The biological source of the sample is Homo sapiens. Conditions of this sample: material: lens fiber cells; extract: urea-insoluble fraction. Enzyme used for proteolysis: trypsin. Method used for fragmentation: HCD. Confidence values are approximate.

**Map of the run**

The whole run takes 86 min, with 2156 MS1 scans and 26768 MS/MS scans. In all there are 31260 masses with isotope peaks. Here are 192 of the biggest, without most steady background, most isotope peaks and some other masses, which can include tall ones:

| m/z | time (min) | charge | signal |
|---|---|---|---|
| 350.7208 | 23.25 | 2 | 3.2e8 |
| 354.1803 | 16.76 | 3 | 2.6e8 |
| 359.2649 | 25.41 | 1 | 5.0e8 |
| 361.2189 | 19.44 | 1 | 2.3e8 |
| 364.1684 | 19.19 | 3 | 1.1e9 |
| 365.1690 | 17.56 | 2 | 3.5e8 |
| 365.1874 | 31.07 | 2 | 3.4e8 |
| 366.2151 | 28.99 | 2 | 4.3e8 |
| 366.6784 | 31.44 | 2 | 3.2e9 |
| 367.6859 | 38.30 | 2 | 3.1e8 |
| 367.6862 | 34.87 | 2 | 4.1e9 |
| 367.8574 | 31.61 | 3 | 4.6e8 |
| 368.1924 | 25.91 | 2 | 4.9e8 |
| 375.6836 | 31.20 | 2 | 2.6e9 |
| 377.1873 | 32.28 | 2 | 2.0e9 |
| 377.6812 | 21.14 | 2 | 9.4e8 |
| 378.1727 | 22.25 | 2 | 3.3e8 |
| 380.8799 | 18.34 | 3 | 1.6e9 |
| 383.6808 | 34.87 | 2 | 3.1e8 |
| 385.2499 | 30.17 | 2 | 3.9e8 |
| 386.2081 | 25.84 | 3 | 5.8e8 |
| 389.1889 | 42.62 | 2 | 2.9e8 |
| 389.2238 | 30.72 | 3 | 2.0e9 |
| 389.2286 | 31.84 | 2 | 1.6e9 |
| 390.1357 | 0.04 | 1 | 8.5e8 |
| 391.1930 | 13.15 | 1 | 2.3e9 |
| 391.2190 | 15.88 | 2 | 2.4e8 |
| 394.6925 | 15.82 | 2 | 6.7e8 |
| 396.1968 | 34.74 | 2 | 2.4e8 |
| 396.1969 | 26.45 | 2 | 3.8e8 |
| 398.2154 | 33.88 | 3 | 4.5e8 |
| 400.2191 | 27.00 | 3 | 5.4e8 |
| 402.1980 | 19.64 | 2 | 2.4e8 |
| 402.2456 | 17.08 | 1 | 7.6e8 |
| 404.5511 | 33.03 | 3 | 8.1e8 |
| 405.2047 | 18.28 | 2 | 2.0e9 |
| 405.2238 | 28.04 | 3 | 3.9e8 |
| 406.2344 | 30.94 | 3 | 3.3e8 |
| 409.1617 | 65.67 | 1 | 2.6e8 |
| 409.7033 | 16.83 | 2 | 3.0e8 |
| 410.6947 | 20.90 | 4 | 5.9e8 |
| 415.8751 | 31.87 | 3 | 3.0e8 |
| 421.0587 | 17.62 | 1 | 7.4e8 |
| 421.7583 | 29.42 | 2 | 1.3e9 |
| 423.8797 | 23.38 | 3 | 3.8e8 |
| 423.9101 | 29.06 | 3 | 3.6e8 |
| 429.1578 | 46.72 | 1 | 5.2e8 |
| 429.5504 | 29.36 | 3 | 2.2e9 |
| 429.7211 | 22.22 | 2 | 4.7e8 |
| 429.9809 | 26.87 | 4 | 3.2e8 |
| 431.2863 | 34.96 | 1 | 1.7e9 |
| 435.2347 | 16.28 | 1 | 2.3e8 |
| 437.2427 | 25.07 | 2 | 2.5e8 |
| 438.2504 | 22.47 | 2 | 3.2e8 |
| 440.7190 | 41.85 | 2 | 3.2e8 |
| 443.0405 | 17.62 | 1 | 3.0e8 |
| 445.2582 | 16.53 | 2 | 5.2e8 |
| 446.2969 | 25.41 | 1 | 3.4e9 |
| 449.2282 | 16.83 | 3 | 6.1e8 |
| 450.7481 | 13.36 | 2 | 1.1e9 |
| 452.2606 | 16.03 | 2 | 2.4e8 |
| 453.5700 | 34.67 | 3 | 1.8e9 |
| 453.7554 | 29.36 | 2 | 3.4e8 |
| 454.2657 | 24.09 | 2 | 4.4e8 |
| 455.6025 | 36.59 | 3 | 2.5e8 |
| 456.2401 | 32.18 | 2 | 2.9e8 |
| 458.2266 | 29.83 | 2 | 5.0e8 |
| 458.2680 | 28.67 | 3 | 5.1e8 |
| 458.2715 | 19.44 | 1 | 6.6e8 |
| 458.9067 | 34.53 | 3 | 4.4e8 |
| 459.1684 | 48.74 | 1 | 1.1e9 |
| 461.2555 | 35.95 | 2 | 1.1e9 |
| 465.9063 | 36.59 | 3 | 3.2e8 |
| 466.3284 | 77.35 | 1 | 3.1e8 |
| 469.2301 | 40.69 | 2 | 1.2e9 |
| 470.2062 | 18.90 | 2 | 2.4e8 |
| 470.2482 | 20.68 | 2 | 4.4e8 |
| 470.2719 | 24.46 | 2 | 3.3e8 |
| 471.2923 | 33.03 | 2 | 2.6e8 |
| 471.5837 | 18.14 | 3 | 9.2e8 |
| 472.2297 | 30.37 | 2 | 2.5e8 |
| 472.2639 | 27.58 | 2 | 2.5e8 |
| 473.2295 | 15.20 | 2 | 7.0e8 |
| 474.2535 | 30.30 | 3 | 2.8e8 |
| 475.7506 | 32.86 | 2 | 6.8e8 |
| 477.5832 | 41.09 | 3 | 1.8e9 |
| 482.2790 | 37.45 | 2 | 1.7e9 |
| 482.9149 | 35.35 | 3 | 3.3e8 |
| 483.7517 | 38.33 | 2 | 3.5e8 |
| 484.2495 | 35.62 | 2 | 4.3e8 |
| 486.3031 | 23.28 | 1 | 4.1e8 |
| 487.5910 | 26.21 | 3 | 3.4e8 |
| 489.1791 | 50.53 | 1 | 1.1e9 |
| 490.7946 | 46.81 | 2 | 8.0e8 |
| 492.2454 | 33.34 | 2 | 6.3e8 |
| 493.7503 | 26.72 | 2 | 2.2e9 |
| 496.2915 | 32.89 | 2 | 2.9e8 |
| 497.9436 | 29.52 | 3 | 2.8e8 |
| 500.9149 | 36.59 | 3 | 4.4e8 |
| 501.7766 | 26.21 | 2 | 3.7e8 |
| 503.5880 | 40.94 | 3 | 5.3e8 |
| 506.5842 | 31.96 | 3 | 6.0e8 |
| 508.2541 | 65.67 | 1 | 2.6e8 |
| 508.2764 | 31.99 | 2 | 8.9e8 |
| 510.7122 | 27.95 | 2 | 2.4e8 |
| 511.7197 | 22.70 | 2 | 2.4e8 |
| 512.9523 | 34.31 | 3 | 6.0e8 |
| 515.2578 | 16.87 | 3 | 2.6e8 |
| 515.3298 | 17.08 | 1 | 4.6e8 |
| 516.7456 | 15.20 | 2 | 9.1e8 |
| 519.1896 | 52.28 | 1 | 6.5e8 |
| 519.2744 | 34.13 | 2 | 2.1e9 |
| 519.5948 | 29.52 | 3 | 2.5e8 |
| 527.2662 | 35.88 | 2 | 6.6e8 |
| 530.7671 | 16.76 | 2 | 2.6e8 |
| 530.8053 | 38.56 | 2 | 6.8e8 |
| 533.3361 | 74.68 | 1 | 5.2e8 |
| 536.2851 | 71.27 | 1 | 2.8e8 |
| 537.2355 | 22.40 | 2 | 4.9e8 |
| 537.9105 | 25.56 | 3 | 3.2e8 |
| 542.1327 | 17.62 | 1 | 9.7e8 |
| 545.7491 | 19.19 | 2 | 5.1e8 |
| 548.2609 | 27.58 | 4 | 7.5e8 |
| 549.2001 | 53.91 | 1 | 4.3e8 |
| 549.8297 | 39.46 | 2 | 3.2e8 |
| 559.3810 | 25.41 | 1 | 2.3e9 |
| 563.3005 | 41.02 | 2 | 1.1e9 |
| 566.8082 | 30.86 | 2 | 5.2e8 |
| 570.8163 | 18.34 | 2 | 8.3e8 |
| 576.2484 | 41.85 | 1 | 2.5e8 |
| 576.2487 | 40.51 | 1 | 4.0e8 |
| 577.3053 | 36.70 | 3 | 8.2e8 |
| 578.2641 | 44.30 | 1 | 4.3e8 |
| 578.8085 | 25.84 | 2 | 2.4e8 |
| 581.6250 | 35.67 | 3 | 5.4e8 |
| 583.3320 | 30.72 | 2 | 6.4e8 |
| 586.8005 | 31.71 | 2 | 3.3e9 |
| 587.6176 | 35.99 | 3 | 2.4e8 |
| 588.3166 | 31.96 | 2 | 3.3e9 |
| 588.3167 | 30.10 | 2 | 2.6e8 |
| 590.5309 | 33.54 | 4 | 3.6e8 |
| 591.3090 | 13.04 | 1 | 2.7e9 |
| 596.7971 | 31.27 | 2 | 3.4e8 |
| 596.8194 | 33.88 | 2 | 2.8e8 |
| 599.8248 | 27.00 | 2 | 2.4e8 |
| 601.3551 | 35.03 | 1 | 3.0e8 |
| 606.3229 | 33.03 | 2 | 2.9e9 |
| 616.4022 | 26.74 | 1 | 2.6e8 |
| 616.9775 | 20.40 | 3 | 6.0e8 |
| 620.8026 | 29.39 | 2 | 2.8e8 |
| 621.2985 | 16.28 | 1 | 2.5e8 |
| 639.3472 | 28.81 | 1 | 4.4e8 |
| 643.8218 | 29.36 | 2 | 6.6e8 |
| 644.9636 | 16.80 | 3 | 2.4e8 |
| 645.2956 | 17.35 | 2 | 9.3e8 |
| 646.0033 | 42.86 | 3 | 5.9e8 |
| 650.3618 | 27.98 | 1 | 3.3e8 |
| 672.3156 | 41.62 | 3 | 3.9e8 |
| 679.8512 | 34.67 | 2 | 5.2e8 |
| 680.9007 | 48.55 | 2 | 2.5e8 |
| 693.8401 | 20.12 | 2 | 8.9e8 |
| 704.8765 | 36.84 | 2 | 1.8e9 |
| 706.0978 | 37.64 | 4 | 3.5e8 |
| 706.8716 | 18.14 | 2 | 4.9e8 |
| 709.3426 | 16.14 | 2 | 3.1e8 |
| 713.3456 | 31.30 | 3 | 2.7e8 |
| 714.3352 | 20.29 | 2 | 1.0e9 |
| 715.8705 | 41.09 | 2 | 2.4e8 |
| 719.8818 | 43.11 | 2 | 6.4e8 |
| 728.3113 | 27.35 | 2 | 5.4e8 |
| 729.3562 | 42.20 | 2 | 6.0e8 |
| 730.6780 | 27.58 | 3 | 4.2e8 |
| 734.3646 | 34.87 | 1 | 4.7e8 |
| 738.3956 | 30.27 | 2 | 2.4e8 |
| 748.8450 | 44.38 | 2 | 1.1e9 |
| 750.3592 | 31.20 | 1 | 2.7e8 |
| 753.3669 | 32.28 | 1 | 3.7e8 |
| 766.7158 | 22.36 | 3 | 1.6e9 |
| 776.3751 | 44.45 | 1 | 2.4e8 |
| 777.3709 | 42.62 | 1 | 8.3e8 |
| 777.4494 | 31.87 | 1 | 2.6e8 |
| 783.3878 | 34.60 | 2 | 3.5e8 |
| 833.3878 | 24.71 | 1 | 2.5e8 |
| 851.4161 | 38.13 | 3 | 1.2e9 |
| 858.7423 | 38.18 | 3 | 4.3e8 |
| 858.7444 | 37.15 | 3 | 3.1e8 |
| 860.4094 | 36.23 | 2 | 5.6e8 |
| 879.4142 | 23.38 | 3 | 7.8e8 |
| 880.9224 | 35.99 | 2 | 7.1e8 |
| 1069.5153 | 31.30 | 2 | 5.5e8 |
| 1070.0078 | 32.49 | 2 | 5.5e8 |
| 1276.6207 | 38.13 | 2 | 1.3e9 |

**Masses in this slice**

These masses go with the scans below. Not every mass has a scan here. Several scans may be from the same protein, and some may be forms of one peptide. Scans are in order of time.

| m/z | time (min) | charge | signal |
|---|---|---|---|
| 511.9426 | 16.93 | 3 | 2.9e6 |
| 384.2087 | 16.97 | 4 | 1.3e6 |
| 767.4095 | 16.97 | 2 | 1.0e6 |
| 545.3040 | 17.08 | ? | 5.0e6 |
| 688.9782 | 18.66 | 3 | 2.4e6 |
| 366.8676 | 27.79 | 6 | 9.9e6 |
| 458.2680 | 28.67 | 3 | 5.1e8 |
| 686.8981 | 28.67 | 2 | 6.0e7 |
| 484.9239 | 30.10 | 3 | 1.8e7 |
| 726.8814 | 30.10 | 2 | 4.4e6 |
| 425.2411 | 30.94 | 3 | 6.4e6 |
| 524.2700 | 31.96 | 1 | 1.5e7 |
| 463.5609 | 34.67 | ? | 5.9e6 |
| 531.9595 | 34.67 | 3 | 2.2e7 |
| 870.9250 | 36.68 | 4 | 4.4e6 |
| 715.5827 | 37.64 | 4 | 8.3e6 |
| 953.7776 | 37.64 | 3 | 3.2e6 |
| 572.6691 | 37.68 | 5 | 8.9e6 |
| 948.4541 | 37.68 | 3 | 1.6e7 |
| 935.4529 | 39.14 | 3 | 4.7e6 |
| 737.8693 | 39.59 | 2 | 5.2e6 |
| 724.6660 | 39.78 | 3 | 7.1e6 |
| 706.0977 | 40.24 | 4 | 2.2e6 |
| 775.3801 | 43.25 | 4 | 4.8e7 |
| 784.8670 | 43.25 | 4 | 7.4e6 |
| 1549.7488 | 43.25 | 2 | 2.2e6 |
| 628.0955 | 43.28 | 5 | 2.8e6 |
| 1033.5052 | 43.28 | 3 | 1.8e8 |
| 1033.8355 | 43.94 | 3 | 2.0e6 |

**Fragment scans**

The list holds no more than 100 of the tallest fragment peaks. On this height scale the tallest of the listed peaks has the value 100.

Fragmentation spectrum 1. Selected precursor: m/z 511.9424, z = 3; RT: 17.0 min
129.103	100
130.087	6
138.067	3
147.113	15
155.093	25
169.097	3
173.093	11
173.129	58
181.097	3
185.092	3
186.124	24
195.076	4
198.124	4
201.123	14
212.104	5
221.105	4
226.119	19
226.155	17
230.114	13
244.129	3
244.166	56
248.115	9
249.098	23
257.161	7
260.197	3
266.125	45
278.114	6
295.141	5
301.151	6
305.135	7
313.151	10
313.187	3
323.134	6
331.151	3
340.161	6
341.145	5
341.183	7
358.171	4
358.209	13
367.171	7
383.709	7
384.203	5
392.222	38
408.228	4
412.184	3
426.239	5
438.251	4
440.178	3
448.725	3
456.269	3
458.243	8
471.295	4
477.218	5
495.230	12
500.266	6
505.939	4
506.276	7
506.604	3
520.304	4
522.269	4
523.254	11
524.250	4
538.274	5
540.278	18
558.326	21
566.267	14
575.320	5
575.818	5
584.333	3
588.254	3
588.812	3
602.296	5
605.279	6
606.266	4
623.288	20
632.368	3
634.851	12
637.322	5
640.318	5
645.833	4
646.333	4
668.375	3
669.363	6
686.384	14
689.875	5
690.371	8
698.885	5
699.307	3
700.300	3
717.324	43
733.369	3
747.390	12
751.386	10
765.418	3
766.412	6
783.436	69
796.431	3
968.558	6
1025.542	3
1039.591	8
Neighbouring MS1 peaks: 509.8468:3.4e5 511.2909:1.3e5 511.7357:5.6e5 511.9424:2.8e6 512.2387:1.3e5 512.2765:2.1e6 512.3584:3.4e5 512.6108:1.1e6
What it could be:
- HQTQAGKPQSLNPK	secure
Fragment annotation: 129.103: y1-H2O, 783.436: y7, 173.129: int. SL-CO, 244.166: y2, 266.125: b2, 392.222: y7++, 186.124: int. GK, 249.098: b2-NH3, 558.326: y5, 623.288: b6, 226.119: int. PQ, 540.278: int. PQSLN, 226.155: y2-H2O, 147.113: y1, 686.384: y6, 201.123: int. SL, 566.267: b5, 230.114: int. QT, 358.209: y3, 495.230: b4, 634.851: y12++, 751.386: b7, 313.151: int. PQS, 1039.591: y10, 690.371: y13-NH3++, 506.276: p-H2O+++ isotope, 367.171: b3, 383.709: y7-NH3++, 341.183: y3-NH3, 257.161: int. AGK, 605.279: b6-H2O, 669.363: y6-NH3, 340.161: int. QTQ-H2O, 130.087: y1-NH3, 968.558: y9, 766.412: y7-NH3, 301.151: int. TQA, 212.104: int. NP, 575.818: y11-NH3++, 477.218: b4-H2O, 295.141: int. PQS-H2O, 698.885: y13++, 689.875: y13-H2O++, 637.322: b12-NH3++, 575.320: y11-H2O++, 426.239: int. PQSL, 538.274: a5, 606.266: b6-NH3, 198.124: int. PQ-CO, 505.939: p-H2O+++, 520.304: y10++, 646.333: b12++ isotope, 471.295: y4, 645.833: b12++, 358.171: int. QTQ, 668.375: y6-H2O, 765.418: y7-H2O, 588.812: b11++, 456.269: y8++, 584.333: y11++, 733.369: b7-H2O

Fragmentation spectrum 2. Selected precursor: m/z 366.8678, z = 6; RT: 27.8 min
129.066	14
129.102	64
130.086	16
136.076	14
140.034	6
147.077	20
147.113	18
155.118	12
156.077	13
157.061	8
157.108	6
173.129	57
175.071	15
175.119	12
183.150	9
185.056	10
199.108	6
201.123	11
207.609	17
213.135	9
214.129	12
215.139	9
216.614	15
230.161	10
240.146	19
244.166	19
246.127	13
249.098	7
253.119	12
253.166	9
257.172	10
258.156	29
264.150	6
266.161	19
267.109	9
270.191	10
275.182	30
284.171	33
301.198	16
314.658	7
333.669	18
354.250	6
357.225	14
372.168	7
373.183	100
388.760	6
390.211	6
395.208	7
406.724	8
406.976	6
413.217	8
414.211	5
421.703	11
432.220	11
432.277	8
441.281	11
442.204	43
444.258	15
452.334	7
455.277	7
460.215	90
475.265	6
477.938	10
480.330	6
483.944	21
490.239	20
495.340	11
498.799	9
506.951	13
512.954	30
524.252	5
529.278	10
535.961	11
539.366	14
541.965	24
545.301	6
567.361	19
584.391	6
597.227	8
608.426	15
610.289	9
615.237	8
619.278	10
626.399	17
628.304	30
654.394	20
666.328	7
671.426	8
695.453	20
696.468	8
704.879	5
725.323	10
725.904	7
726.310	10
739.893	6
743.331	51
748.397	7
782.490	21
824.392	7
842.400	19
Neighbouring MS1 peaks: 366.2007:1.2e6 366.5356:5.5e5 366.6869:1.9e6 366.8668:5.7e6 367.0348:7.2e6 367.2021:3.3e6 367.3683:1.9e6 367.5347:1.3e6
What it could be:
- RTDSLSSLRPIKVDSQEHK	secure
Fragment annotation: 373.183: b3, 460.215: b4, 129.102: y1-H2O, 743.331: y6, 442.204: b4-H2O, 284.171: y2, 512.954: y13+++, 628.304: y5, 258.156: b2, 541.965: y14+++, 483.944: y12+++, 842.400: y7, 266.161: y2-H2O, 240.146: b2-H2O, 147.113: y1, 130.086: y1-NH3, 444.258: int. SSLR, 357.225: int. SLR, 495.340: int. RPIK, 432.220: a4, 421.703: y7++, 725.323: y6-H2O, 726.310: y6-NH3, 230.161: a2, 610.289: y5-H2O, 413.217: y3, 395.208: y3-H2O, 314.658: y5++, 372.168: y6++, 824.392: y7-H2O, 480.330: int. LRPI

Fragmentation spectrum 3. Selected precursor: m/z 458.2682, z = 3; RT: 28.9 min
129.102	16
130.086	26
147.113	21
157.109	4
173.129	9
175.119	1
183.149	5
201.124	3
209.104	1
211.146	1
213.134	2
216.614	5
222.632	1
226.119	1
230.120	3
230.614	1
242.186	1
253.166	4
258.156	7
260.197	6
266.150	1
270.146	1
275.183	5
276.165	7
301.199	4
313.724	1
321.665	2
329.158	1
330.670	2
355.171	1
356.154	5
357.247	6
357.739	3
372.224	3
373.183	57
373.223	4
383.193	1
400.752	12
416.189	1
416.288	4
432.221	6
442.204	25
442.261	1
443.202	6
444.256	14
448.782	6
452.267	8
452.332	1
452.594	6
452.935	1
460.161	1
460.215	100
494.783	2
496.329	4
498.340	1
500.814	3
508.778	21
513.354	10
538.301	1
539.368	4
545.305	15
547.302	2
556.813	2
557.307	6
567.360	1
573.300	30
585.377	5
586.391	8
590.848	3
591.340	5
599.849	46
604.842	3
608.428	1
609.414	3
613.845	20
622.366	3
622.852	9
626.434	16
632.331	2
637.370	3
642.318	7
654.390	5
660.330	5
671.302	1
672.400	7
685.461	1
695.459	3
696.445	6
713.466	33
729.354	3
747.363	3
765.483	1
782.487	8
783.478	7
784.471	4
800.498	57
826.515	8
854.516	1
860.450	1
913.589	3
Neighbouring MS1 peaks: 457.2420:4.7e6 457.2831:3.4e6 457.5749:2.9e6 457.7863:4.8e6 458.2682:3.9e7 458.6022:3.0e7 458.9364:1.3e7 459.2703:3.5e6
Against scan 2, the neutral mass is about 823.38 Da lighter. Recurring here: scan 2's b2, b3, b4 and y1.
What it could be:
- RTDSLSSLRPIK	secure
Fragment annotation: 460.215: b4, 800.498: y7, 373.183: b3, 599.849: y11-H2O++, 713.466: y6, 573.300: b5, 130.086: y1-NH3, 442.204: b4-H2O, 147.113: y1, 508.778: b9++, 613.845: b11++, 129.102: y1-H2O, 626.434: y5, 545.305: a5, 444.256: int. SSLR, 400.752: y7++, 513.354: y4, 173.129: int. SL-CO, 452.267: p-H2O+++, 782.487: y7-H2O, 783.478: y7-NH3, 258.156: b2, 642.318: b6-H2O, 357.247: y3, 557.307: b10++, 260.197: y2, 696.445: y6-NH3, 432.221: a4, 452.594: p-NH3+++, 448.782: y8-NH3++, 356.154: b3-NH3, 183.149: int. PI-CO, 660.330: b6, 496.329: y4-NH3, 747.363: b7, 604.842: b11-H2O++, 729.354: b7-H2O, 609.414: y5-NH3, 913.589: y8, 695.459: y6-H2O, 500.814: y9++, 201.124: int. SL, 330.670: b6++, 321.665: b6-H2O++, 211.146: int. PI, 355.171: b3-H2O, 230.614: b4++, 242.186: y2-H2O, 860.450: b8, 313.724: y5++

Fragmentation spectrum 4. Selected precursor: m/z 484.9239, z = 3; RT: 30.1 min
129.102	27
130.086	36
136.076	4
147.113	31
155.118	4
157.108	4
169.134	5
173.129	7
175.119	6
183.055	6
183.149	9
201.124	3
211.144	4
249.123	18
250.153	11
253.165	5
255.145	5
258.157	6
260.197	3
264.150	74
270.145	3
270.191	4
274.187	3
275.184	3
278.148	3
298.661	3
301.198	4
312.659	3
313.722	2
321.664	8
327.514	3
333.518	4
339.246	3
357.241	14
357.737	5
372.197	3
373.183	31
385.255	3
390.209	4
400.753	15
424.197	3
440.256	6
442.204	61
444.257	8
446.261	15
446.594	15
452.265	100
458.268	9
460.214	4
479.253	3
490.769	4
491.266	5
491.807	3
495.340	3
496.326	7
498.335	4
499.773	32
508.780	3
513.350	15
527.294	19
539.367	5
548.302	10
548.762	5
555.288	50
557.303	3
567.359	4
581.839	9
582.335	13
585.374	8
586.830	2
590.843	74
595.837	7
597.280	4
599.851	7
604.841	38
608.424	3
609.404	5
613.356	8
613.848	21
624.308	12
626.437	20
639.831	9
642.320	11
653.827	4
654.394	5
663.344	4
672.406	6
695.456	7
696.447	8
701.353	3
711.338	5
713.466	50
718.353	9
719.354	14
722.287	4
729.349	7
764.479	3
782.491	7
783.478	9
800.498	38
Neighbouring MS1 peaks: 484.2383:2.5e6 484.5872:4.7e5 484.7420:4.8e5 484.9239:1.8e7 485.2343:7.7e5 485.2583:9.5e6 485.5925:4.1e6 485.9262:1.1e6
Against scan 3, the neutral mass is about 79.97 Da heavier. The peaks in common include that scan's y1, y2, y4, y5, y5++, y6, y7 and y7++. Moved by the same mass, divided by the ion's charge: scan 3's b9++ to 548.762, b11++ to 653.827.
What it could be:
- RTDS[Phospho]LSSLRPIK	secure
Fragment annotation: 452.265: p-H3PO4+++, 442.204: b4-H3PO4, 713.466: y6, 555.288: b5-H3PO4, 604.841: b11-H3PO4++, 800.498: y7, 130.086: y1-NH3, 499.773: b9-H3PO4++, 373.183: b3, 147.113: y1, 129.102: y1-H2O, 626.437: y5, 513.350: y4, 400.753: y7++, 357.241: y6++, 642.320: b6-H3PO4, 548.302: b10-H3PO4++, 639.831: y11-H2O++, 183.149: int. PI-CO, 783.478: y7-NH3, 444.257: int. SSLR, 321.664: b6-H3PO4++, 696.447: y6-NH3, 782.491: y7-H2O, 695.456: y6-H2O, 496.326: y4-NH3, 173.129: int. LS-CO, 729.349: b7-H3PO4, 258.157: b2, 548.762: b9++, 609.404: y5-NH3, 653.827: b11++, 270.191: int. LR, 722.287: b6-H2O, 211.144: int. PI, 495.340: y4-H2O, 260.197: y2, 278.148: b5-H3PO4++, 491.807: y9-H3PO4++, 479.253: p-NH3+++, 201.124: int. LS, 313.722: y5++

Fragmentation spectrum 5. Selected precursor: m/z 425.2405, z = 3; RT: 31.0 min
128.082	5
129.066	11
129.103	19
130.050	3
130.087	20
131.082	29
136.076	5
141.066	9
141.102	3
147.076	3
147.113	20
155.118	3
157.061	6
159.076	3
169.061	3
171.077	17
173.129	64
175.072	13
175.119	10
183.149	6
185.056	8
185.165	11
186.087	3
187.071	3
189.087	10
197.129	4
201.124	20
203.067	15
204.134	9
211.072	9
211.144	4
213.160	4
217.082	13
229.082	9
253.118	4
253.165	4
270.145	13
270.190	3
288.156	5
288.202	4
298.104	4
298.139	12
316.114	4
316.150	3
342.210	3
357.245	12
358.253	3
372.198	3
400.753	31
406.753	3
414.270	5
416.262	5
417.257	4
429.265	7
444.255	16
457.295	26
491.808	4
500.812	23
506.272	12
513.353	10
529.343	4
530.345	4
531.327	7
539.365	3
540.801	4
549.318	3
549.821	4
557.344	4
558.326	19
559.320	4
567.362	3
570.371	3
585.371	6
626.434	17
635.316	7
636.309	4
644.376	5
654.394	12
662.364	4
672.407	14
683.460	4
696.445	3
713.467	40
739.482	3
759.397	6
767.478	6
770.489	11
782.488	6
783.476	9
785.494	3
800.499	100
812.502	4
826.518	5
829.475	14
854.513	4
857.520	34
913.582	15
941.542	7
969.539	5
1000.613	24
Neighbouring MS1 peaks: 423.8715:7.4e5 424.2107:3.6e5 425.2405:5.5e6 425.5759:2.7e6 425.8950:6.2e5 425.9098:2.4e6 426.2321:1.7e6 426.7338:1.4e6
Against scan 3, this peptide measures about 99.08 Da lighter. Shared peaks include that scan's y1, y4, y5, y6, y7, y7++, y8 and y9++. Shifted by that mass: scan 3's b2 to 159.076 (b1 here).
What it could be:
- [Carbamidomethyl]-TDSLSSLRPIK	probable
Fragment annotation: 800.499: y7, 173.129: int. SL-CO, 713.467: y6, 400.753: y7++, 131.082: a1, 457.295: y8++, 1000.613: y9, 500.812: y9++, 130.087: y1-NH3, 147.113: y1, 201.124: int. SL, 558.326: y10++, 129.103: y1-H2O, 626.434: y5, 444.255: int. SSLR, 203.067: int. DS, 913.582: y8, 270.145: int. SLS-H2O, 175.072: int. SS, 298.139: int. DSL-H2O, 513.353: y4, 783.476: y7-NH3, 185.056: int. DS-H2O, 782.488: y7-H2O, 157.061: int. SS-H2O, 183.149: int. PI-CO, 288.156: int. SLS, 549.821: y10-H2O++ isotope, 491.808: y9-H2O++, 211.144: int. PI, 549.318: y10-H2O++, 159.076: b1, 696.445: y6-NH3, 316.150: int. DSL, 147.076: int. SS-CO, 270.190: int. LR

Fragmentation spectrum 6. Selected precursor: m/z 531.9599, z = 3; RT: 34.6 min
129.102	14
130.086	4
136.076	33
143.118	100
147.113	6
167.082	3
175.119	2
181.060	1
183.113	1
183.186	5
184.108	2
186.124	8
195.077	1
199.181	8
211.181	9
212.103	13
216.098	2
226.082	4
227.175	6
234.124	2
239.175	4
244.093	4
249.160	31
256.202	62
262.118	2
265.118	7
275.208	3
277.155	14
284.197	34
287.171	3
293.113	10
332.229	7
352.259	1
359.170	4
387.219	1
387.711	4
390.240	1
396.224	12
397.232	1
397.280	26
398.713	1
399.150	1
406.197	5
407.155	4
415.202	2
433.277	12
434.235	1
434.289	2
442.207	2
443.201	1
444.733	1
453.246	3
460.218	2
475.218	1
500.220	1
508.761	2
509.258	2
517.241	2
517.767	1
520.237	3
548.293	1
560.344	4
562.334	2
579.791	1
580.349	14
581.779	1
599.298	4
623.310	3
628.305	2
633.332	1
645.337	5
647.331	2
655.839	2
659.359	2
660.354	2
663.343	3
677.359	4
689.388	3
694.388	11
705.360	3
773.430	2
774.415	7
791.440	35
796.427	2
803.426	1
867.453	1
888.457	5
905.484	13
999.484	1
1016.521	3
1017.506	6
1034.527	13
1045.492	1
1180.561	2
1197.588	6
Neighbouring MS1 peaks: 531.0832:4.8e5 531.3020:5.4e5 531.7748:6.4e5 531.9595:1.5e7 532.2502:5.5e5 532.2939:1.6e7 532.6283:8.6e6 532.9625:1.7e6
What it could be:
- [Carbamidomethyl]-IILYENPNFTGKK	favoured
Fragment annotation: 143.118: a1, 256.202: a2, 791.440: y7, 284.197: b2, 136.076: imm Y, 249.160: int. LY-CO, 397.280: b3, 277.155: int. LY, 129.102: y1-H2O, 580.349: y5, 1034.527: y9, 212.103: int. NP, 905.484: y8, 396.224: y7++, 433.277: y4, 694.388: y6, 293.113: int. YE, 186.124: int. GK, 199.181: int. IL-CO, 265.118: int. YE-CO, 332.229: y3, 774.415: y7-NH3, 1197.588: y10, 227.175: int. IL, 147.113: y1, 1017.506: y9-NH3, 406.197: int. LYE, 888.457: y8-NH3, 645.337: int. PNFTGK, 387.711: y7-NH3++, 359.170: int. PNF, 677.359: y6-NH3, 407.155: int. YEN, 599.298: y10++, 560.344: b4, 130.086: y1-NH3, 226.082: int. EN-H2O, 244.093: int. EN, 287.171: int. TGK, 275.208: y2, 453.246: y8++, 520.237: int. LYEN, 689.388: b5, 1016.521: y9-H2O, 655.839: y11++, 184.108: int. NP-CO, 1180.561: y10-NH3, 460.218: int. PNFT, 562.334: y5-H2O, 509.258: y9-NH3++, 773.430: y7-H2O, 216.098: int. EN-CO, 508.761: y9-H2O++, 517.241: int. PNFTG, 647.331: y11-NH3++, 262.118: int. NF, 234.124: int. NF-CO, 803.426: b6, 517.767: y9++, 390.240: int. ILY, 444.733: y8-NH3++, 387.219: y7-H2O++

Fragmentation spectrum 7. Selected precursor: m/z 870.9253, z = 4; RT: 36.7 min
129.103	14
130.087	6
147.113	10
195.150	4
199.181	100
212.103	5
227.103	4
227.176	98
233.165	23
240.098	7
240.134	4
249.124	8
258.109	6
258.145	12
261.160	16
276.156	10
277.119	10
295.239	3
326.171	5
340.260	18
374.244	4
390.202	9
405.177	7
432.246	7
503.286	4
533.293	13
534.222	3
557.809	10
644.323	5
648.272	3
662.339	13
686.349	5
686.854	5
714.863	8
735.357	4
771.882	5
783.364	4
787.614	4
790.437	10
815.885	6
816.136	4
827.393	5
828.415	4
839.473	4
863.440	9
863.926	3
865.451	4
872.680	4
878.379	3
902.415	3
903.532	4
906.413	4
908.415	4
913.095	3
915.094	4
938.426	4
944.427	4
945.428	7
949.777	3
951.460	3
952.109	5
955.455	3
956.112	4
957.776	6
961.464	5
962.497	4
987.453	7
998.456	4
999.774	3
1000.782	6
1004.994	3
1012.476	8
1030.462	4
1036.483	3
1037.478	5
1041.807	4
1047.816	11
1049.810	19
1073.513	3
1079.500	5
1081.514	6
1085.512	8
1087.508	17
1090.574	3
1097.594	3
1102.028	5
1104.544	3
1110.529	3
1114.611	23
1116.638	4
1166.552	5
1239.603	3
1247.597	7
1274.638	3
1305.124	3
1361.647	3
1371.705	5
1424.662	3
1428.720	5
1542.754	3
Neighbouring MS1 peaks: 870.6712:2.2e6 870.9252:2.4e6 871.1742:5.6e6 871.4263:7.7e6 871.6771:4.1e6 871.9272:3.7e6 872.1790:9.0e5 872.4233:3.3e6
What it could be:
- IIIFEQENFQGH[Oxidation]SHELNGPC[Carbamidomethyl]PNLKETGVEK	uncertain
Fragment annotation: 199.181: a2, 227.176: b2, 1114.611: y10, 233.165: int. IF-CO, 340.260: b3, 261.160: int. IF, 129.103: y1-H2O, 533.293: y5, 662.339: y6, 258.145: y2-H2O, 1047.816: y27+++, 790.437: y7, 277.119: int. FE, 557.809: y10++, 276.156: y2, 147.113: y1, 390.202: int. IFE, 714.863: y13++, 249.124: int. FE-CO, 1085.512: y28+++, 432.246: y4, 405.177: int. FEQ, 1247.597: y22++, 240.098: int. EQ-H2O, 130.087: y1-NH3, 258.109: int. EQ, 1081.514: y19++, 686.854: y12++ isotope, 686.349: y12++, 1371.705: y12, 644.323: y6-H2O, 1428.720: y13, 212.103: int. PN, 771.882: y14++, 503.286: int. IIFE, 374.244: int. IIF, 1274.638: y11, 1542.754: y14, 913.095: y24+++, 1097.594: y10-NH3, 1004.994: y18++, 1424.662: y25-NH3++, 534.222: int. FEQE

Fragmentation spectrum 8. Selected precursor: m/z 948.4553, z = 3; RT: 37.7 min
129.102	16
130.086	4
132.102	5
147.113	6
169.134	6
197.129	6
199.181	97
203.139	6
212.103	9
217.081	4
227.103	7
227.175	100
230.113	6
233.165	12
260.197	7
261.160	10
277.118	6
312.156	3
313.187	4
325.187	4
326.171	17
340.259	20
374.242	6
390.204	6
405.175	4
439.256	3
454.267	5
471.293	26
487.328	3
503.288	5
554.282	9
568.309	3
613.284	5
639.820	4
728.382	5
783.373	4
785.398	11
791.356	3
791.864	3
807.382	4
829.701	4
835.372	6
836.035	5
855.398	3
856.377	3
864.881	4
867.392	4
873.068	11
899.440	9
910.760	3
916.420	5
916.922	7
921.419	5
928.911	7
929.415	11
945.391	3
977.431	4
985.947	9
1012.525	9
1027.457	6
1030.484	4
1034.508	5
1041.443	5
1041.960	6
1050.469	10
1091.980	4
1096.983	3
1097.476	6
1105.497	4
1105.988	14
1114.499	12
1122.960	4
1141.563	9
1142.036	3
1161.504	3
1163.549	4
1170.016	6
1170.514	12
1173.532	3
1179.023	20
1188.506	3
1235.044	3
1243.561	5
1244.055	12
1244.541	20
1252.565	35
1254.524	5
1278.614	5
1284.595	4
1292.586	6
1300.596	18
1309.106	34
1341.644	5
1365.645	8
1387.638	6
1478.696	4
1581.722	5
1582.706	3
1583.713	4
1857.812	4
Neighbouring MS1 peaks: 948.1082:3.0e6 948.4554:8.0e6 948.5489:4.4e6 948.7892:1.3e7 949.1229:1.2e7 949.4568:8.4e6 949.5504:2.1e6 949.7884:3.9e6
What it could be: no peptide assigned

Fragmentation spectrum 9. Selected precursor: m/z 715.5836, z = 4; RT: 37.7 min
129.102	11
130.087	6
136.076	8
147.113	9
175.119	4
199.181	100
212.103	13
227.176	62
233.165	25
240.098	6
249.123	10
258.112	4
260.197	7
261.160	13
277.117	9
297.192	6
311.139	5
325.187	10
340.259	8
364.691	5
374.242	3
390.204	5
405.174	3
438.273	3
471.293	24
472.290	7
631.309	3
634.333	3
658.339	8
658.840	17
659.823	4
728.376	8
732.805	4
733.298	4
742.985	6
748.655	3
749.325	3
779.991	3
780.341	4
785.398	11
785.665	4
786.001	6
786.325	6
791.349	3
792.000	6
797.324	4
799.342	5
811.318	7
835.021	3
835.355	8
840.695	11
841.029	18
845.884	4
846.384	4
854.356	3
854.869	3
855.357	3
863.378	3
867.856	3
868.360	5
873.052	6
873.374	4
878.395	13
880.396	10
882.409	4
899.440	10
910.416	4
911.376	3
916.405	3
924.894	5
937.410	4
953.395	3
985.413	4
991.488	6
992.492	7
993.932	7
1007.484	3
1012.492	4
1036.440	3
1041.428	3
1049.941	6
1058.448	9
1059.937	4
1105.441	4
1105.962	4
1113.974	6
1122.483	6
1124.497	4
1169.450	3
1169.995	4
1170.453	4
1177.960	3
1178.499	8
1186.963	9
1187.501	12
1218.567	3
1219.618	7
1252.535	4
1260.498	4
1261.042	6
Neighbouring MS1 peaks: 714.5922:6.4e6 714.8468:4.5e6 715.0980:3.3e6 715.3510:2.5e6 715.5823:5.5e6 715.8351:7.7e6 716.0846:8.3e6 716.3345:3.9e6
What it could be:
- IIIFEQENFQGHSHELNGPC[Carbamidomethyl]PNLK and a calcium ion in place of two protons (+37.947 Da), position not fixed by the fragments	probable
Fragment annotation: 199.181: a2, 227.176: b2, 233.165: int. IF-CO, 471.293: y4, 841.029: y21+++ isotope, 261.160: int. IF, 878.395: y22+++, 212.103: int. PN, 785.398: y7, 129.102: y1-H2O, 840.695: y21+++, 325.187: int. PNL, 899.440: y8, 249.123: int. FE-CO, 277.117: int. FE, 147.113: y1, 1058.448: y18++, 728.376: y6, 1178.499: y20-NH3++, 340.259: b3, 993.932: y17++, 260.197: y2, 1113.974: y19-NH3++, 1049.941: y18-NH3++, 130.087: y1-NH3, 1122.483: y19++, 799.342: y14++, 390.204: int. IFE, 364.691: y6++, 985.413: y17-NH3++, 882.409: y8-NH3, 863.378: y15++, 748.655: y19+++, 854.869: y15-NH3++, 374.242: y3

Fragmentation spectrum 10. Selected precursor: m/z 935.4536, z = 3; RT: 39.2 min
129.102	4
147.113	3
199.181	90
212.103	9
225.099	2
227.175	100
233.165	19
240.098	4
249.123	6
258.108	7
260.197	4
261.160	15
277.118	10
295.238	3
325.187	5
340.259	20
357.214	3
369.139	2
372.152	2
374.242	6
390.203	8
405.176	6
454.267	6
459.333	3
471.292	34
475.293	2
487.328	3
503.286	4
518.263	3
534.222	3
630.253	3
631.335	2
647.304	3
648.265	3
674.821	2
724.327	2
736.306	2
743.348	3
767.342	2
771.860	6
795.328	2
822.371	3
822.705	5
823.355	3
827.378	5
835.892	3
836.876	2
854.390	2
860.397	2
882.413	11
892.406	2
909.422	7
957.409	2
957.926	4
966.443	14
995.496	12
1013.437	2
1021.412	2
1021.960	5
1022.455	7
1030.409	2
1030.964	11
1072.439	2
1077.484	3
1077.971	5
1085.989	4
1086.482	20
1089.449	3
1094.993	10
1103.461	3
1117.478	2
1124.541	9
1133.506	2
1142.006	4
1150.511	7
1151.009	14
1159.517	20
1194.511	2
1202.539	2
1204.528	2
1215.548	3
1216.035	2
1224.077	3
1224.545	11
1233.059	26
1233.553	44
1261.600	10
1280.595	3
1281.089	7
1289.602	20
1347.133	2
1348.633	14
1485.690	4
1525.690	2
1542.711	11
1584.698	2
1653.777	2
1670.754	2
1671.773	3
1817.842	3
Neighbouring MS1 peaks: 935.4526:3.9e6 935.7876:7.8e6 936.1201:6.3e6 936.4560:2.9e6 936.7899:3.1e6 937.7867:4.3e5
Against scan 9, this peptide measures about 54.97 Da lighter. The peaks in common include scan 9's b2, b3, y1, y2, y3 and y4. Moved by the same mass, divided by the ion's charge: that scan's y14++ to 771.860, y15++ to 835.892, y17++ to 966.443, y18++ to 1030.964, y19++ to 1094.993.
What it could be:
- IIIFEQENFQGHSHELN[Ammonia-loss]GPC[Carbamidomethyl]PNLK	favoured
Fragment annotation: 227.175: b2, 199.181: a2, 1233.553: y21++ isotope, 471.292: y4, 1233.059: y21++, 340.259: b3, 1159.517: y20++, 1086.482: y19-NH3++, 1289.602: y22++, 233.165: int. IF-CO, 261.160: int. IF, 966.443: y17++, 1151.009: y20-NH3++, 1348.633: y12, 995.496: y9, 1030.964: y18++, 1542.711: y14, 882.413: y8, 1224.545: y21-NH3++, 1094.993: y19++, 1261.600: y11, 277.118: int. FE, 212.103: int. PN, 1124.541: y10, 390.203: int. IFE, 1022.455: y18-NH3++, 1150.511: y20-H2O++, 1281.089: y22-NH3++, 909.422: y16++, 258.108: int. EQ, 249.123: int. FE-CO, 771.860: y14++, 454.267: y4-NH3, 405.176: int. FEQ, 374.242: y3, 325.187: int. PNL, 822.705: y21+++ isotope, 827.378: y15-NH3++, 1021.960: y18-H2O++, 240.098: int. EQ-H2O, 260.197: y2, 129.102: y1-H2O, 957.926: y17-NH3++, 1085.989: y19-H2O++, 503.286: int. IIFE, 1485.690: y13, 743.348: y13++, 487.328: b4, 518.263: int. IFEQ, 835.892: y15++, 1280.595: y22-H2O++, 357.214: y3-NH3, 147.113: y1, 459.333: a4, 534.222: int. FEQE, 822.371: y21+++, 1817.842: y16, 225.099: int. HS, 674.821: y12++, 1525.690: y14-NH3, 372.152: int. QEN

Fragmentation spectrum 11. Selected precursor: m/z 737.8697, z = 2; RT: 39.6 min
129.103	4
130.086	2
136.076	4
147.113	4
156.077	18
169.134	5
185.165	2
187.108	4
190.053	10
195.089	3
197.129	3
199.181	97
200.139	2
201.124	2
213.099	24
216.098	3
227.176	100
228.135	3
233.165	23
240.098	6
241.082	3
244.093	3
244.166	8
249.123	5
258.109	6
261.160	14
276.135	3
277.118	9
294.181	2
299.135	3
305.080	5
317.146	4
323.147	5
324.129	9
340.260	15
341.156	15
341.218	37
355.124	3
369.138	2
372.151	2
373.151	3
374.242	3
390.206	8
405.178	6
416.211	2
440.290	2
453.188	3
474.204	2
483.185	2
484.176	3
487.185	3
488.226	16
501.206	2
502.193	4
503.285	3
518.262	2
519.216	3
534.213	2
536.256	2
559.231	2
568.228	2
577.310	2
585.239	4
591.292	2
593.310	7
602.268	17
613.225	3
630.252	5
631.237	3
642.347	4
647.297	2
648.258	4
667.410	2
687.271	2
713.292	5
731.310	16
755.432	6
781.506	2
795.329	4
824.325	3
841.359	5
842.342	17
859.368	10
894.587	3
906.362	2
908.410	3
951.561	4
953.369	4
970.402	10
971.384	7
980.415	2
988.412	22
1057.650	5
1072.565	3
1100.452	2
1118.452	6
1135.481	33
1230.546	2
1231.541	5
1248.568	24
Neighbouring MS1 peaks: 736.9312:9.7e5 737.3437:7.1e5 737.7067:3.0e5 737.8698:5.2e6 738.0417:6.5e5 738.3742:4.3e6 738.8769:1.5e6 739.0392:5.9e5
What it could be:
- IIIFEQENFQGH	secure
Fragment annotation: 227.176: b2, 199.181: a2, 1135.481: y9, 1248.568: y10, 213.099: y2, 233.165: int. IF-CO, 988.412: y8, 156.077: y1, 602.268: y5, 842.342: y7-NH3, 488.226: y4, 731.310: y6, 340.260: b3, 341.156: y3, 261.160: int. IF, 859.368: y7, 970.402: y8-H2O, 324.129: y3-NH3, 277.118: int. FE, 390.206: int. IFE, 971.384: y8-NH3, 258.109: int. EQ, 1118.452: y9-NH3, 405.178: int. FEQ, 240.098: int. EQ-H2O, 841.359: y7-H2O, 249.123: int. FE-CO, 1231.541: y10-NH3, 323.147: y3-H2O, 585.239: y5-NH3, 374.242: int. IIF, 276.135: int. FQ, 244.093: int. EN, 216.098: int. EN-CO, 195.089: y2-H2O, 503.285: int. IIFE, 518.262: int. IFEQ, 372.151: int. QEN, 1230.546: y10-H2O

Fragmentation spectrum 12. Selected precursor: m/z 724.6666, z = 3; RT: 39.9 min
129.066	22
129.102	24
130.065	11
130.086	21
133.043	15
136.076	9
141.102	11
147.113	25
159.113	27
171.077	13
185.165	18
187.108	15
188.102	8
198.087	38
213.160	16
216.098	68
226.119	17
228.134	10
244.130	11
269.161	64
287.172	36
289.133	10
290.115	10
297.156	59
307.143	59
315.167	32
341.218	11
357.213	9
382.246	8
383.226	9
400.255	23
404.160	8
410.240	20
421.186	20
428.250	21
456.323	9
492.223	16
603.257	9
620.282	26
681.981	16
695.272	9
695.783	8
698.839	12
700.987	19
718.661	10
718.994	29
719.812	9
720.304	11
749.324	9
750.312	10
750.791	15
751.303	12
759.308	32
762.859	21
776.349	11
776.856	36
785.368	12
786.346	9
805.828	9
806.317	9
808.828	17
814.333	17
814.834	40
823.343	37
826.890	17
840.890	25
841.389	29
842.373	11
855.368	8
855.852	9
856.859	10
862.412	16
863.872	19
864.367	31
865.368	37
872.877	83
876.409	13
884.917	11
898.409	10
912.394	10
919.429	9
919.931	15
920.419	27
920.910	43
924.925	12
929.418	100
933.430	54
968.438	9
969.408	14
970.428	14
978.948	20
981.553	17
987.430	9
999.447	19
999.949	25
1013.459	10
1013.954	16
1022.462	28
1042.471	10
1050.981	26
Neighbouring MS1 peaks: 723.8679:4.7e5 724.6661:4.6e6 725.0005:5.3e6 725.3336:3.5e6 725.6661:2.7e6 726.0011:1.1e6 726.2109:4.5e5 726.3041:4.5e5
What it could be: no confident match

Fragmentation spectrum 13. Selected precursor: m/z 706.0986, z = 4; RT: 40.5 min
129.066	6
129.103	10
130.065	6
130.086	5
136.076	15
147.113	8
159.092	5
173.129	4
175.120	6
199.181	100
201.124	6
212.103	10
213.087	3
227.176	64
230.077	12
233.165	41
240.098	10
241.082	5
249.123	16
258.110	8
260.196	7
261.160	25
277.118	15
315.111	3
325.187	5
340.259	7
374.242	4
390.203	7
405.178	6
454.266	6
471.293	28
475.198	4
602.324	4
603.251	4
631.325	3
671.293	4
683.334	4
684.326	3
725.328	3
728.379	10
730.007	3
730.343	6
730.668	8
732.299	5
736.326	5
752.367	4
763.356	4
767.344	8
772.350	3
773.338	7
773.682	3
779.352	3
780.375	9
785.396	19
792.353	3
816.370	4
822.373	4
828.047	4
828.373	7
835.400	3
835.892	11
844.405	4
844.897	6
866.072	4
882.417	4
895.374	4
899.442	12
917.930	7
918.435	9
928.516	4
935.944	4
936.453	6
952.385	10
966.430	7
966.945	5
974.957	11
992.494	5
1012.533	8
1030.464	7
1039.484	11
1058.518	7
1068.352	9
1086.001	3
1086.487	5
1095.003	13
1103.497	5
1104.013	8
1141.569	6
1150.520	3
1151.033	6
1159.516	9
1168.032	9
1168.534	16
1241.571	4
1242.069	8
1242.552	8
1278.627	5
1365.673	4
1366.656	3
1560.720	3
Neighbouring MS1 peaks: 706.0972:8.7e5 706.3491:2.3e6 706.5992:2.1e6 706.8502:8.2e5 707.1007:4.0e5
Relative to scan 9, this peptide measures about 37.94 Da lighter. The peaks in common include scan 9's b3, y1, y2, y3, y4, y6, y7 and y8. Moved by the same mass, divided by the ion's charge: scan 9's y14++ to 780.375, y15++ to 844.405, y17++ to 974.957, y18++ to 1039.484, y19++ to 1103.497.
What it could be:
- IIIFEQENFQGHSHELNGPC[Carbamidomethyl]PNLK	secure
Fragment annotation: 199.181: a2, 227.176: b2, 233.165: int. IF-CO, 471.293: y4, 261.160: int. IF, 785.396: y7, 1168.534: y20++ isotope, 249.123: int. FE-CO, 277.118: int. FE, 1095.003: y19-NH3++, 899.442: y8, 1039.484: y18++, 835.892: y15-NH3++, 974.957: y17++, 212.103: int. PN, 129.103: y1-H2O, 728.379: y6, 240.098: int. EQ-H2O, 918.435: y16++ isotope, 780.375: y14++, 1168.032: y20++, 1159.516: y20-NH3++, 1012.533: y9, 147.113: y1, 1242.069: y21++ isotope, 258.110: int. EQ, 390.203: int. IFE, 340.259: b3, 917.930: y16++, 1030.464: y18-H2O++, 260.196: y2, 405.178: int. FEQ, 454.266: y4-NH3, 1141.569: y10, 1103.497: y19++, 325.187: int. PNL, 1278.627: y11, 130.086: y1-NH3, 1365.673: y12, 828.047: y21+++, 844.405: y15++, 882.417: y8-NH3, 374.242: y3, 1241.571: y21++, 683.334: y12++, 631.325: y5, 315.111: int. GPC[Carbamidomethyl], 835.400: y15-H2O++

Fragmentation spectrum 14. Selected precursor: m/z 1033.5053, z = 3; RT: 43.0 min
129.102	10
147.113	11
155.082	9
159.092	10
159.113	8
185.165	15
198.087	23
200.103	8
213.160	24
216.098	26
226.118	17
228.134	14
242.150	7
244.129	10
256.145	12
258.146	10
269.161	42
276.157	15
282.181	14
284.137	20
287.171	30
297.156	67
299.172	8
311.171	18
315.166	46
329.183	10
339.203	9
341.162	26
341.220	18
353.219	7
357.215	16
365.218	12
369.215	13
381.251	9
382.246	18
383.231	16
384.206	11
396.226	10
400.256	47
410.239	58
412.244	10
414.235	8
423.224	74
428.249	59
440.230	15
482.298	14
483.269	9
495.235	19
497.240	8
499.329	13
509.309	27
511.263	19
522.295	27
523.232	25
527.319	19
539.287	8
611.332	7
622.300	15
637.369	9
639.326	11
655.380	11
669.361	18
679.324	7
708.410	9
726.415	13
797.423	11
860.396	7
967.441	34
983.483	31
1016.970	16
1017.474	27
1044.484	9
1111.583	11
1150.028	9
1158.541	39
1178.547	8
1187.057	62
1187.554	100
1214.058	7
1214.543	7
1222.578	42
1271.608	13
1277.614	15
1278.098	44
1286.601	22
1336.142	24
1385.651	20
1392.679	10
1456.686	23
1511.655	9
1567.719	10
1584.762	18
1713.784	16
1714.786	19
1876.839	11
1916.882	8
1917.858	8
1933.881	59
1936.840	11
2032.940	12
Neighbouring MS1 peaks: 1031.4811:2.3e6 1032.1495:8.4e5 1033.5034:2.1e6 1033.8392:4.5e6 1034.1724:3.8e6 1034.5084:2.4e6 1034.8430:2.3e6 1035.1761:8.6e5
What it could be:
- AGSVLVQAGPWVGYEQANC[Carbamidomethyl]KGEQFVFEK	secure
Fragment annotation: 1187.554: y20++ isotope, 423.224: y3, 297.156: b4-H2O, 1187.057: y20++, 1933.881: y16, 428.249: b5, 410.239: b5-H2O, 400.256: a5, 315.166: b4, 1278.098: y22-NH3++, 1222.578: y21++, 1158.541: y19++, 967.441: y16++, 983.483: y8, 287.171: a4, 1017.474: y17++ isotope, 509.309: b6-H2O, 522.295: y4, 216.098: b3, 341.162: int. GPW, 1336.142: y23++, 213.160: int. VL, 198.087: b3-H2O, 1456.686: y12, 1286.601: y22++, 284.137: int. PW, 1385.651: y11, 527.319: b6, 1714.786: y14 isotope, 669.361: y5, 341.220: int. LVQ, 1584.762: y13, 226.118: int. AGP, 1713.784: y14, 357.215: int. GSVL, 1016.970: y17++, 185.165: int. VL-CO, 440.230: int. GPWV, 276.157: y2, 228.134: int. VQ, 1271.608: y10, 726.415: b8, 256.145: int. PW-CO, 2032.940: y17, 797.423: y6, 1111.583: y9, 655.380: b7, 147.113: y1, 1876.839: y15, 1392.679: y24++, 1567.719: y13-NH3, 159.092: imm W, 244.129: int. GSV, 258.146: y2-H2O, 129.102: y1-H2O, 708.410: b8-H2O, 155.082: int. GP, 1150.028: y19-NH3++, 637.369: b7-H2O, 299.172: int. VQA, 200.103: int. QA, 1178.547: y20-NH3++, 1214.058: y21-NH3++

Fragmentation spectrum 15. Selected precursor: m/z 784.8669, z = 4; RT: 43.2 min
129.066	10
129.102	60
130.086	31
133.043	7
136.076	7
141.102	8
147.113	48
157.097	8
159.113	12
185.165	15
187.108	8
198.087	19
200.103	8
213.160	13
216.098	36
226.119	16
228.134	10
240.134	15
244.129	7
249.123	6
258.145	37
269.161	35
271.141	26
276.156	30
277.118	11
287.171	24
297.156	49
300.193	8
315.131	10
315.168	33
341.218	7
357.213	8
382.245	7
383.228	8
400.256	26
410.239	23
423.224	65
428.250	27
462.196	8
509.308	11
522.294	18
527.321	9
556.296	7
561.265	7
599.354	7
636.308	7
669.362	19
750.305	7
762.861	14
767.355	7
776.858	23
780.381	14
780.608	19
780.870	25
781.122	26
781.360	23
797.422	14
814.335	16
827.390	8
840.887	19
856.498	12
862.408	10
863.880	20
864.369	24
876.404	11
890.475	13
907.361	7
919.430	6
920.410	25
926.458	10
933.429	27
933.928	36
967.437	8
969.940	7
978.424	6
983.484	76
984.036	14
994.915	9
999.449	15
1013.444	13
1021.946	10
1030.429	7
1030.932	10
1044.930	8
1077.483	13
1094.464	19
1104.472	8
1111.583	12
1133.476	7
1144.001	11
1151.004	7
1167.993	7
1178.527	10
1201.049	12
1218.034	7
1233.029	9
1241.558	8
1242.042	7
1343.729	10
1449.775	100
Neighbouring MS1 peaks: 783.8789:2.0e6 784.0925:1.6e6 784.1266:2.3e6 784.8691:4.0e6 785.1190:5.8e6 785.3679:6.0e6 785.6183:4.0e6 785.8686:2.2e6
Compared with scan 14, this peptide measures about 37.94 Da heavier. The peaks in common include that scan's y1, y2, y3, y4, y5, y6, y8 and y9. Moved by the same mass, divided by the ion's charge: that scan's y21++ to 1241.558.
What it could be:
- AGSVLVQAGPWVGYEQANC[Carbamidomethyl]KGEQFVFEK with a calcium ion in place of two protons (+37.947 Da) (unlocalised)	probable
Fragment annotation: 983.484: y8, 423.224: y3, 129.102: y1-H2O, 297.156: b4-H2O, 147.113: y1, 258.145: y2-H2O, 216.098: b3, 315.168: b4, 130.086: y1-NH3, 276.156: y2, 428.250: b5, 400.256: a5, 287.171: a4, 410.239: b5-H2O, 669.362: y5, 198.087: b3-H2O, 780.608: p-NH3++++, 522.294: y4, 226.119: int. AGP, 797.422: y6, 1077.483: b20++, 1111.583: y9, 509.308: b6-H2O, 926.458: y7, 315.131: int. GEQ, 129.066: b2, 527.321: b6, 1233.029: y21-NH3++, 357.213: int. GSVL, 1241.558: y21++, 462.196: int. GEQF, 300.193: int. SVL, 244.129: int. GSV, 556.296: y9++, 636.308: y10++, 133.043: imm C(cam), 341.218: int. LVQ, 136.076: imm Y

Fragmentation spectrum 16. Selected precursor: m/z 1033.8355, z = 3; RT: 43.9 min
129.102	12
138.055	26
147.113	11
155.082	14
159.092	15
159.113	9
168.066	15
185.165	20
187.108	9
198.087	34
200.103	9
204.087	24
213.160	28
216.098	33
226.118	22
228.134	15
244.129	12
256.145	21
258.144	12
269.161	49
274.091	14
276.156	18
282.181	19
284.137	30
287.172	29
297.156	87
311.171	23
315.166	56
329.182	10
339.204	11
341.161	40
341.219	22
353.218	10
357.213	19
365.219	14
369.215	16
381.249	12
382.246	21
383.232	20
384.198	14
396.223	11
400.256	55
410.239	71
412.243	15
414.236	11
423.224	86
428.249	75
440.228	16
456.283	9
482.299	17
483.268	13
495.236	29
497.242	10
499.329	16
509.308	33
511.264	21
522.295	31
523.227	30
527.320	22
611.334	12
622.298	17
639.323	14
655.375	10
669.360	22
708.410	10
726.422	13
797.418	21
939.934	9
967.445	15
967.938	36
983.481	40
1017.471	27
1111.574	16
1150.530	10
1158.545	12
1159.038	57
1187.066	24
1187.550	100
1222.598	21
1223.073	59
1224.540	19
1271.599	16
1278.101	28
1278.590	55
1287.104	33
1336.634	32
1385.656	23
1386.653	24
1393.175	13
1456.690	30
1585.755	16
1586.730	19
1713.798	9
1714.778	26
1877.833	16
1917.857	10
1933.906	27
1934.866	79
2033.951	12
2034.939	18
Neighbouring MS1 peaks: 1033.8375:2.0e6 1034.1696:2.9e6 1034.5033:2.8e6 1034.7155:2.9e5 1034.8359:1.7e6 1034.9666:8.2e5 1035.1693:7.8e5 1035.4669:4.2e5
Against scan 14, this peptide measures about 0.99 Da heavier. The peaks in common include scan 14's y4, y5, y6, y8, y9, y10, y11 and y12. Moved by the same mass, divided by the ion's charge: that scan's y13 to 1585.755, y14 to 1714.778, y15 to 1877.833, y16 to 1934.866, y16++ to 967.938.
What it could be:
- AGSVLVQAGPWVGYEQ[Deamidated]ANC[Carbamidomethyl]KGEQFVFEK	probable
Fragment annotation: 1187.550: y20++, 297.156: b4-H2O, 423.224: y3, 1934.866: y16, 428.249: b5, 410.239: b5-H2O, 1223.073: y21++, 1159.038: y19++, 315.166: b4, 1278.590: y22-NH3++, 400.256: a5, 983.481: y8, 341.161: int. GPW, 967.938: y16++, 198.087: b3-H2O, 216.098: b3, 509.308: b6-H2O, 1287.104: y22++, 1336.634: y23++, 522.295: y4, 1456.690: y12, 287.172: a4, 1278.101: y22-H2O++, 213.160: int. VL, 1017.471: y17++, 1714.778: y14, 1386.653: y11 isotope, 1385.656: y11, 226.118: int. AGP, 527.320: b6, 669.360: y5, 341.219: int. LVQ, 797.418: y6, 185.165: int. VL-CO, 357.213: int. GSVL, 276.156: y2, 2034.939: y17 isotope, 1585.755: y13, 1111.574: y9, 1271.599: y10, 499.329: a6, 440.228: int. GPWV, 1877.833: y15, 228.134: int. VQ, 159.092: imm W, 155.082: int. GP, 1393.175: y24++, 726.422: b8, 244.129: int. GSV, 258.144: y2-H2O, 2033.951: y17, 129.102: y1-H2O, 147.113: y1, 655.375: b7, 708.410: b8-H2O, 1150.530: y19-NH3++, 1917.857: y16-NH3, 187.108: int. SV, 200.103: int. QA, 159.113: int. SV-CO

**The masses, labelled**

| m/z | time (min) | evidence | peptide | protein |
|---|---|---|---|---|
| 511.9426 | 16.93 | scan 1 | HQTQAGKPQSLNPK | CRYBB2 |
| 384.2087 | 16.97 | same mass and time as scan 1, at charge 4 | HQTQAGKPQSLNPK | CRYBB2 |
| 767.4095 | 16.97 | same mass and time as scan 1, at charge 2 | HQTQAGKPQSLNPK | CRYBB2 |
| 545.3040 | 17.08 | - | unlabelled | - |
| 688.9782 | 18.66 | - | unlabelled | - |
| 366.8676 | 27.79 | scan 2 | RTDSLSSLRPIKVDSQEHK | CRYBB2 |
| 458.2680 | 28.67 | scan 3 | RTDSLSSLRPIK | CRYBB2 |
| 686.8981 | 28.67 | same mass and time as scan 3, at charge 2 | RTDSLSSLRPIK | CRYBB2 |
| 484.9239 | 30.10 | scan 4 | RTDS[Phospho]LSSLRPIK | CRYBB2 |
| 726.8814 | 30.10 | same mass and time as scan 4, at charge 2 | RTDS[Phospho]LSSLRPIK | CRYBB2 |
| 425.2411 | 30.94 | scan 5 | [Carbamidomethyl]-TDSLSSLRPIK | CRYBB2 |
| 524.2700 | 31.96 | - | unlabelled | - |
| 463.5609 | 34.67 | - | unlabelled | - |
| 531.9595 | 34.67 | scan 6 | [Carbamidomethyl]-IILYENPNFTGKK (uncertain) | CRYBB2, if the peptide is right |
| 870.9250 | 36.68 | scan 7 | IIIFEQENFQGH[Oxidation]SHELNGPC[Carbamidomethyl]PNLKETGVEK (uncertain) | CRYBB2, if the peptide is right |
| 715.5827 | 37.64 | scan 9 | IIIFEQENFQGHSHELNGPC[Carbamidomethyl]PNLK, carrying a calcium ion in place of two protons (+37.947 Da) at an undetermined site | CRYBB2 |
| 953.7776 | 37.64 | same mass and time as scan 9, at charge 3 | IIIFEQENFQGHSHELNGPC[Carbamidomethyl]PNLK and a calcium ion in place of two protons (+37.947 Da), position not fixed by the fragments | CRYBB2 |
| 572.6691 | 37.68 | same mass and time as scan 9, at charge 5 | IIIFEQENFQGHSHELNGPC[Carbamidomethyl]PNLK and a calcium ion in place of two protons (+37.947 Da), position not fixed by the fragments | CRYBB2 |
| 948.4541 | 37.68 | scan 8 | unlabelled | - |
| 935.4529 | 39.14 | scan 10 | IIIFEQENFQGHSHELN[Ammonia-loss]GPC[Carbamidomethyl]PNLK (uncertain) | CRYBB2, if the peptide is right |
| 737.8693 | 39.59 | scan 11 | IIIFEQENFQGH | CRYBB2 |
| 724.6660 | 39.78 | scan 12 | unlabelled | - |
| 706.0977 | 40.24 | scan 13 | IIIFEQENFQGHSHELNGPC[Carbamidomethyl]PNLK | CRYBB2 |
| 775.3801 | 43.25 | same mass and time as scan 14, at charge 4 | AGSVLVQAGPWVGYEQANC[Carbamidomethyl]KGEQFVFEK | CRYBB2 |
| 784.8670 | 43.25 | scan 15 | AGSVLVQAGPWVGYEQANC[Carbamidomethyl]KGEQFVFEK and a calcium ion in place of two protons (+37.947 Da), position not fixed by the fragments | CRYBB2 |
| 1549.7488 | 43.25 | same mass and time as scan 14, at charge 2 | AGSVLVQAGPWVGYEQANC[Carbamidomethyl]KGEQFVFEK | CRYBB2 |
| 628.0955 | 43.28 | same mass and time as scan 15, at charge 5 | AGSVLVQAGPWVGYEQANC[Carbamidomethyl]KGEQFVFEK + a calcium ion in place of two protons (+37.947 Da) (site open) | CRYBB2 |
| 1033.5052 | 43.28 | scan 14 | AGSVLVQAGPWVGYEQANC[Carbamidomethyl]KGEQFVFEK | CRYBB2 |
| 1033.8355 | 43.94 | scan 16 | AGSVLVQAGPWVGYEQ[Deamidated]ANC[Carbamidomethyl]KGEQFVFEK | CRYBB2 |

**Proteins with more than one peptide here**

- Scans 1, 2, 3, 4, 5, 9, 11, 13, 14, 15 and 16: 7 peptides of Beta-crystallin B2 (CRYBB2, P43320). These scans cover residues 5-42, 49-76 and 90-108 of its 205 residues. Scans 6, 7 and 10 may belong here too.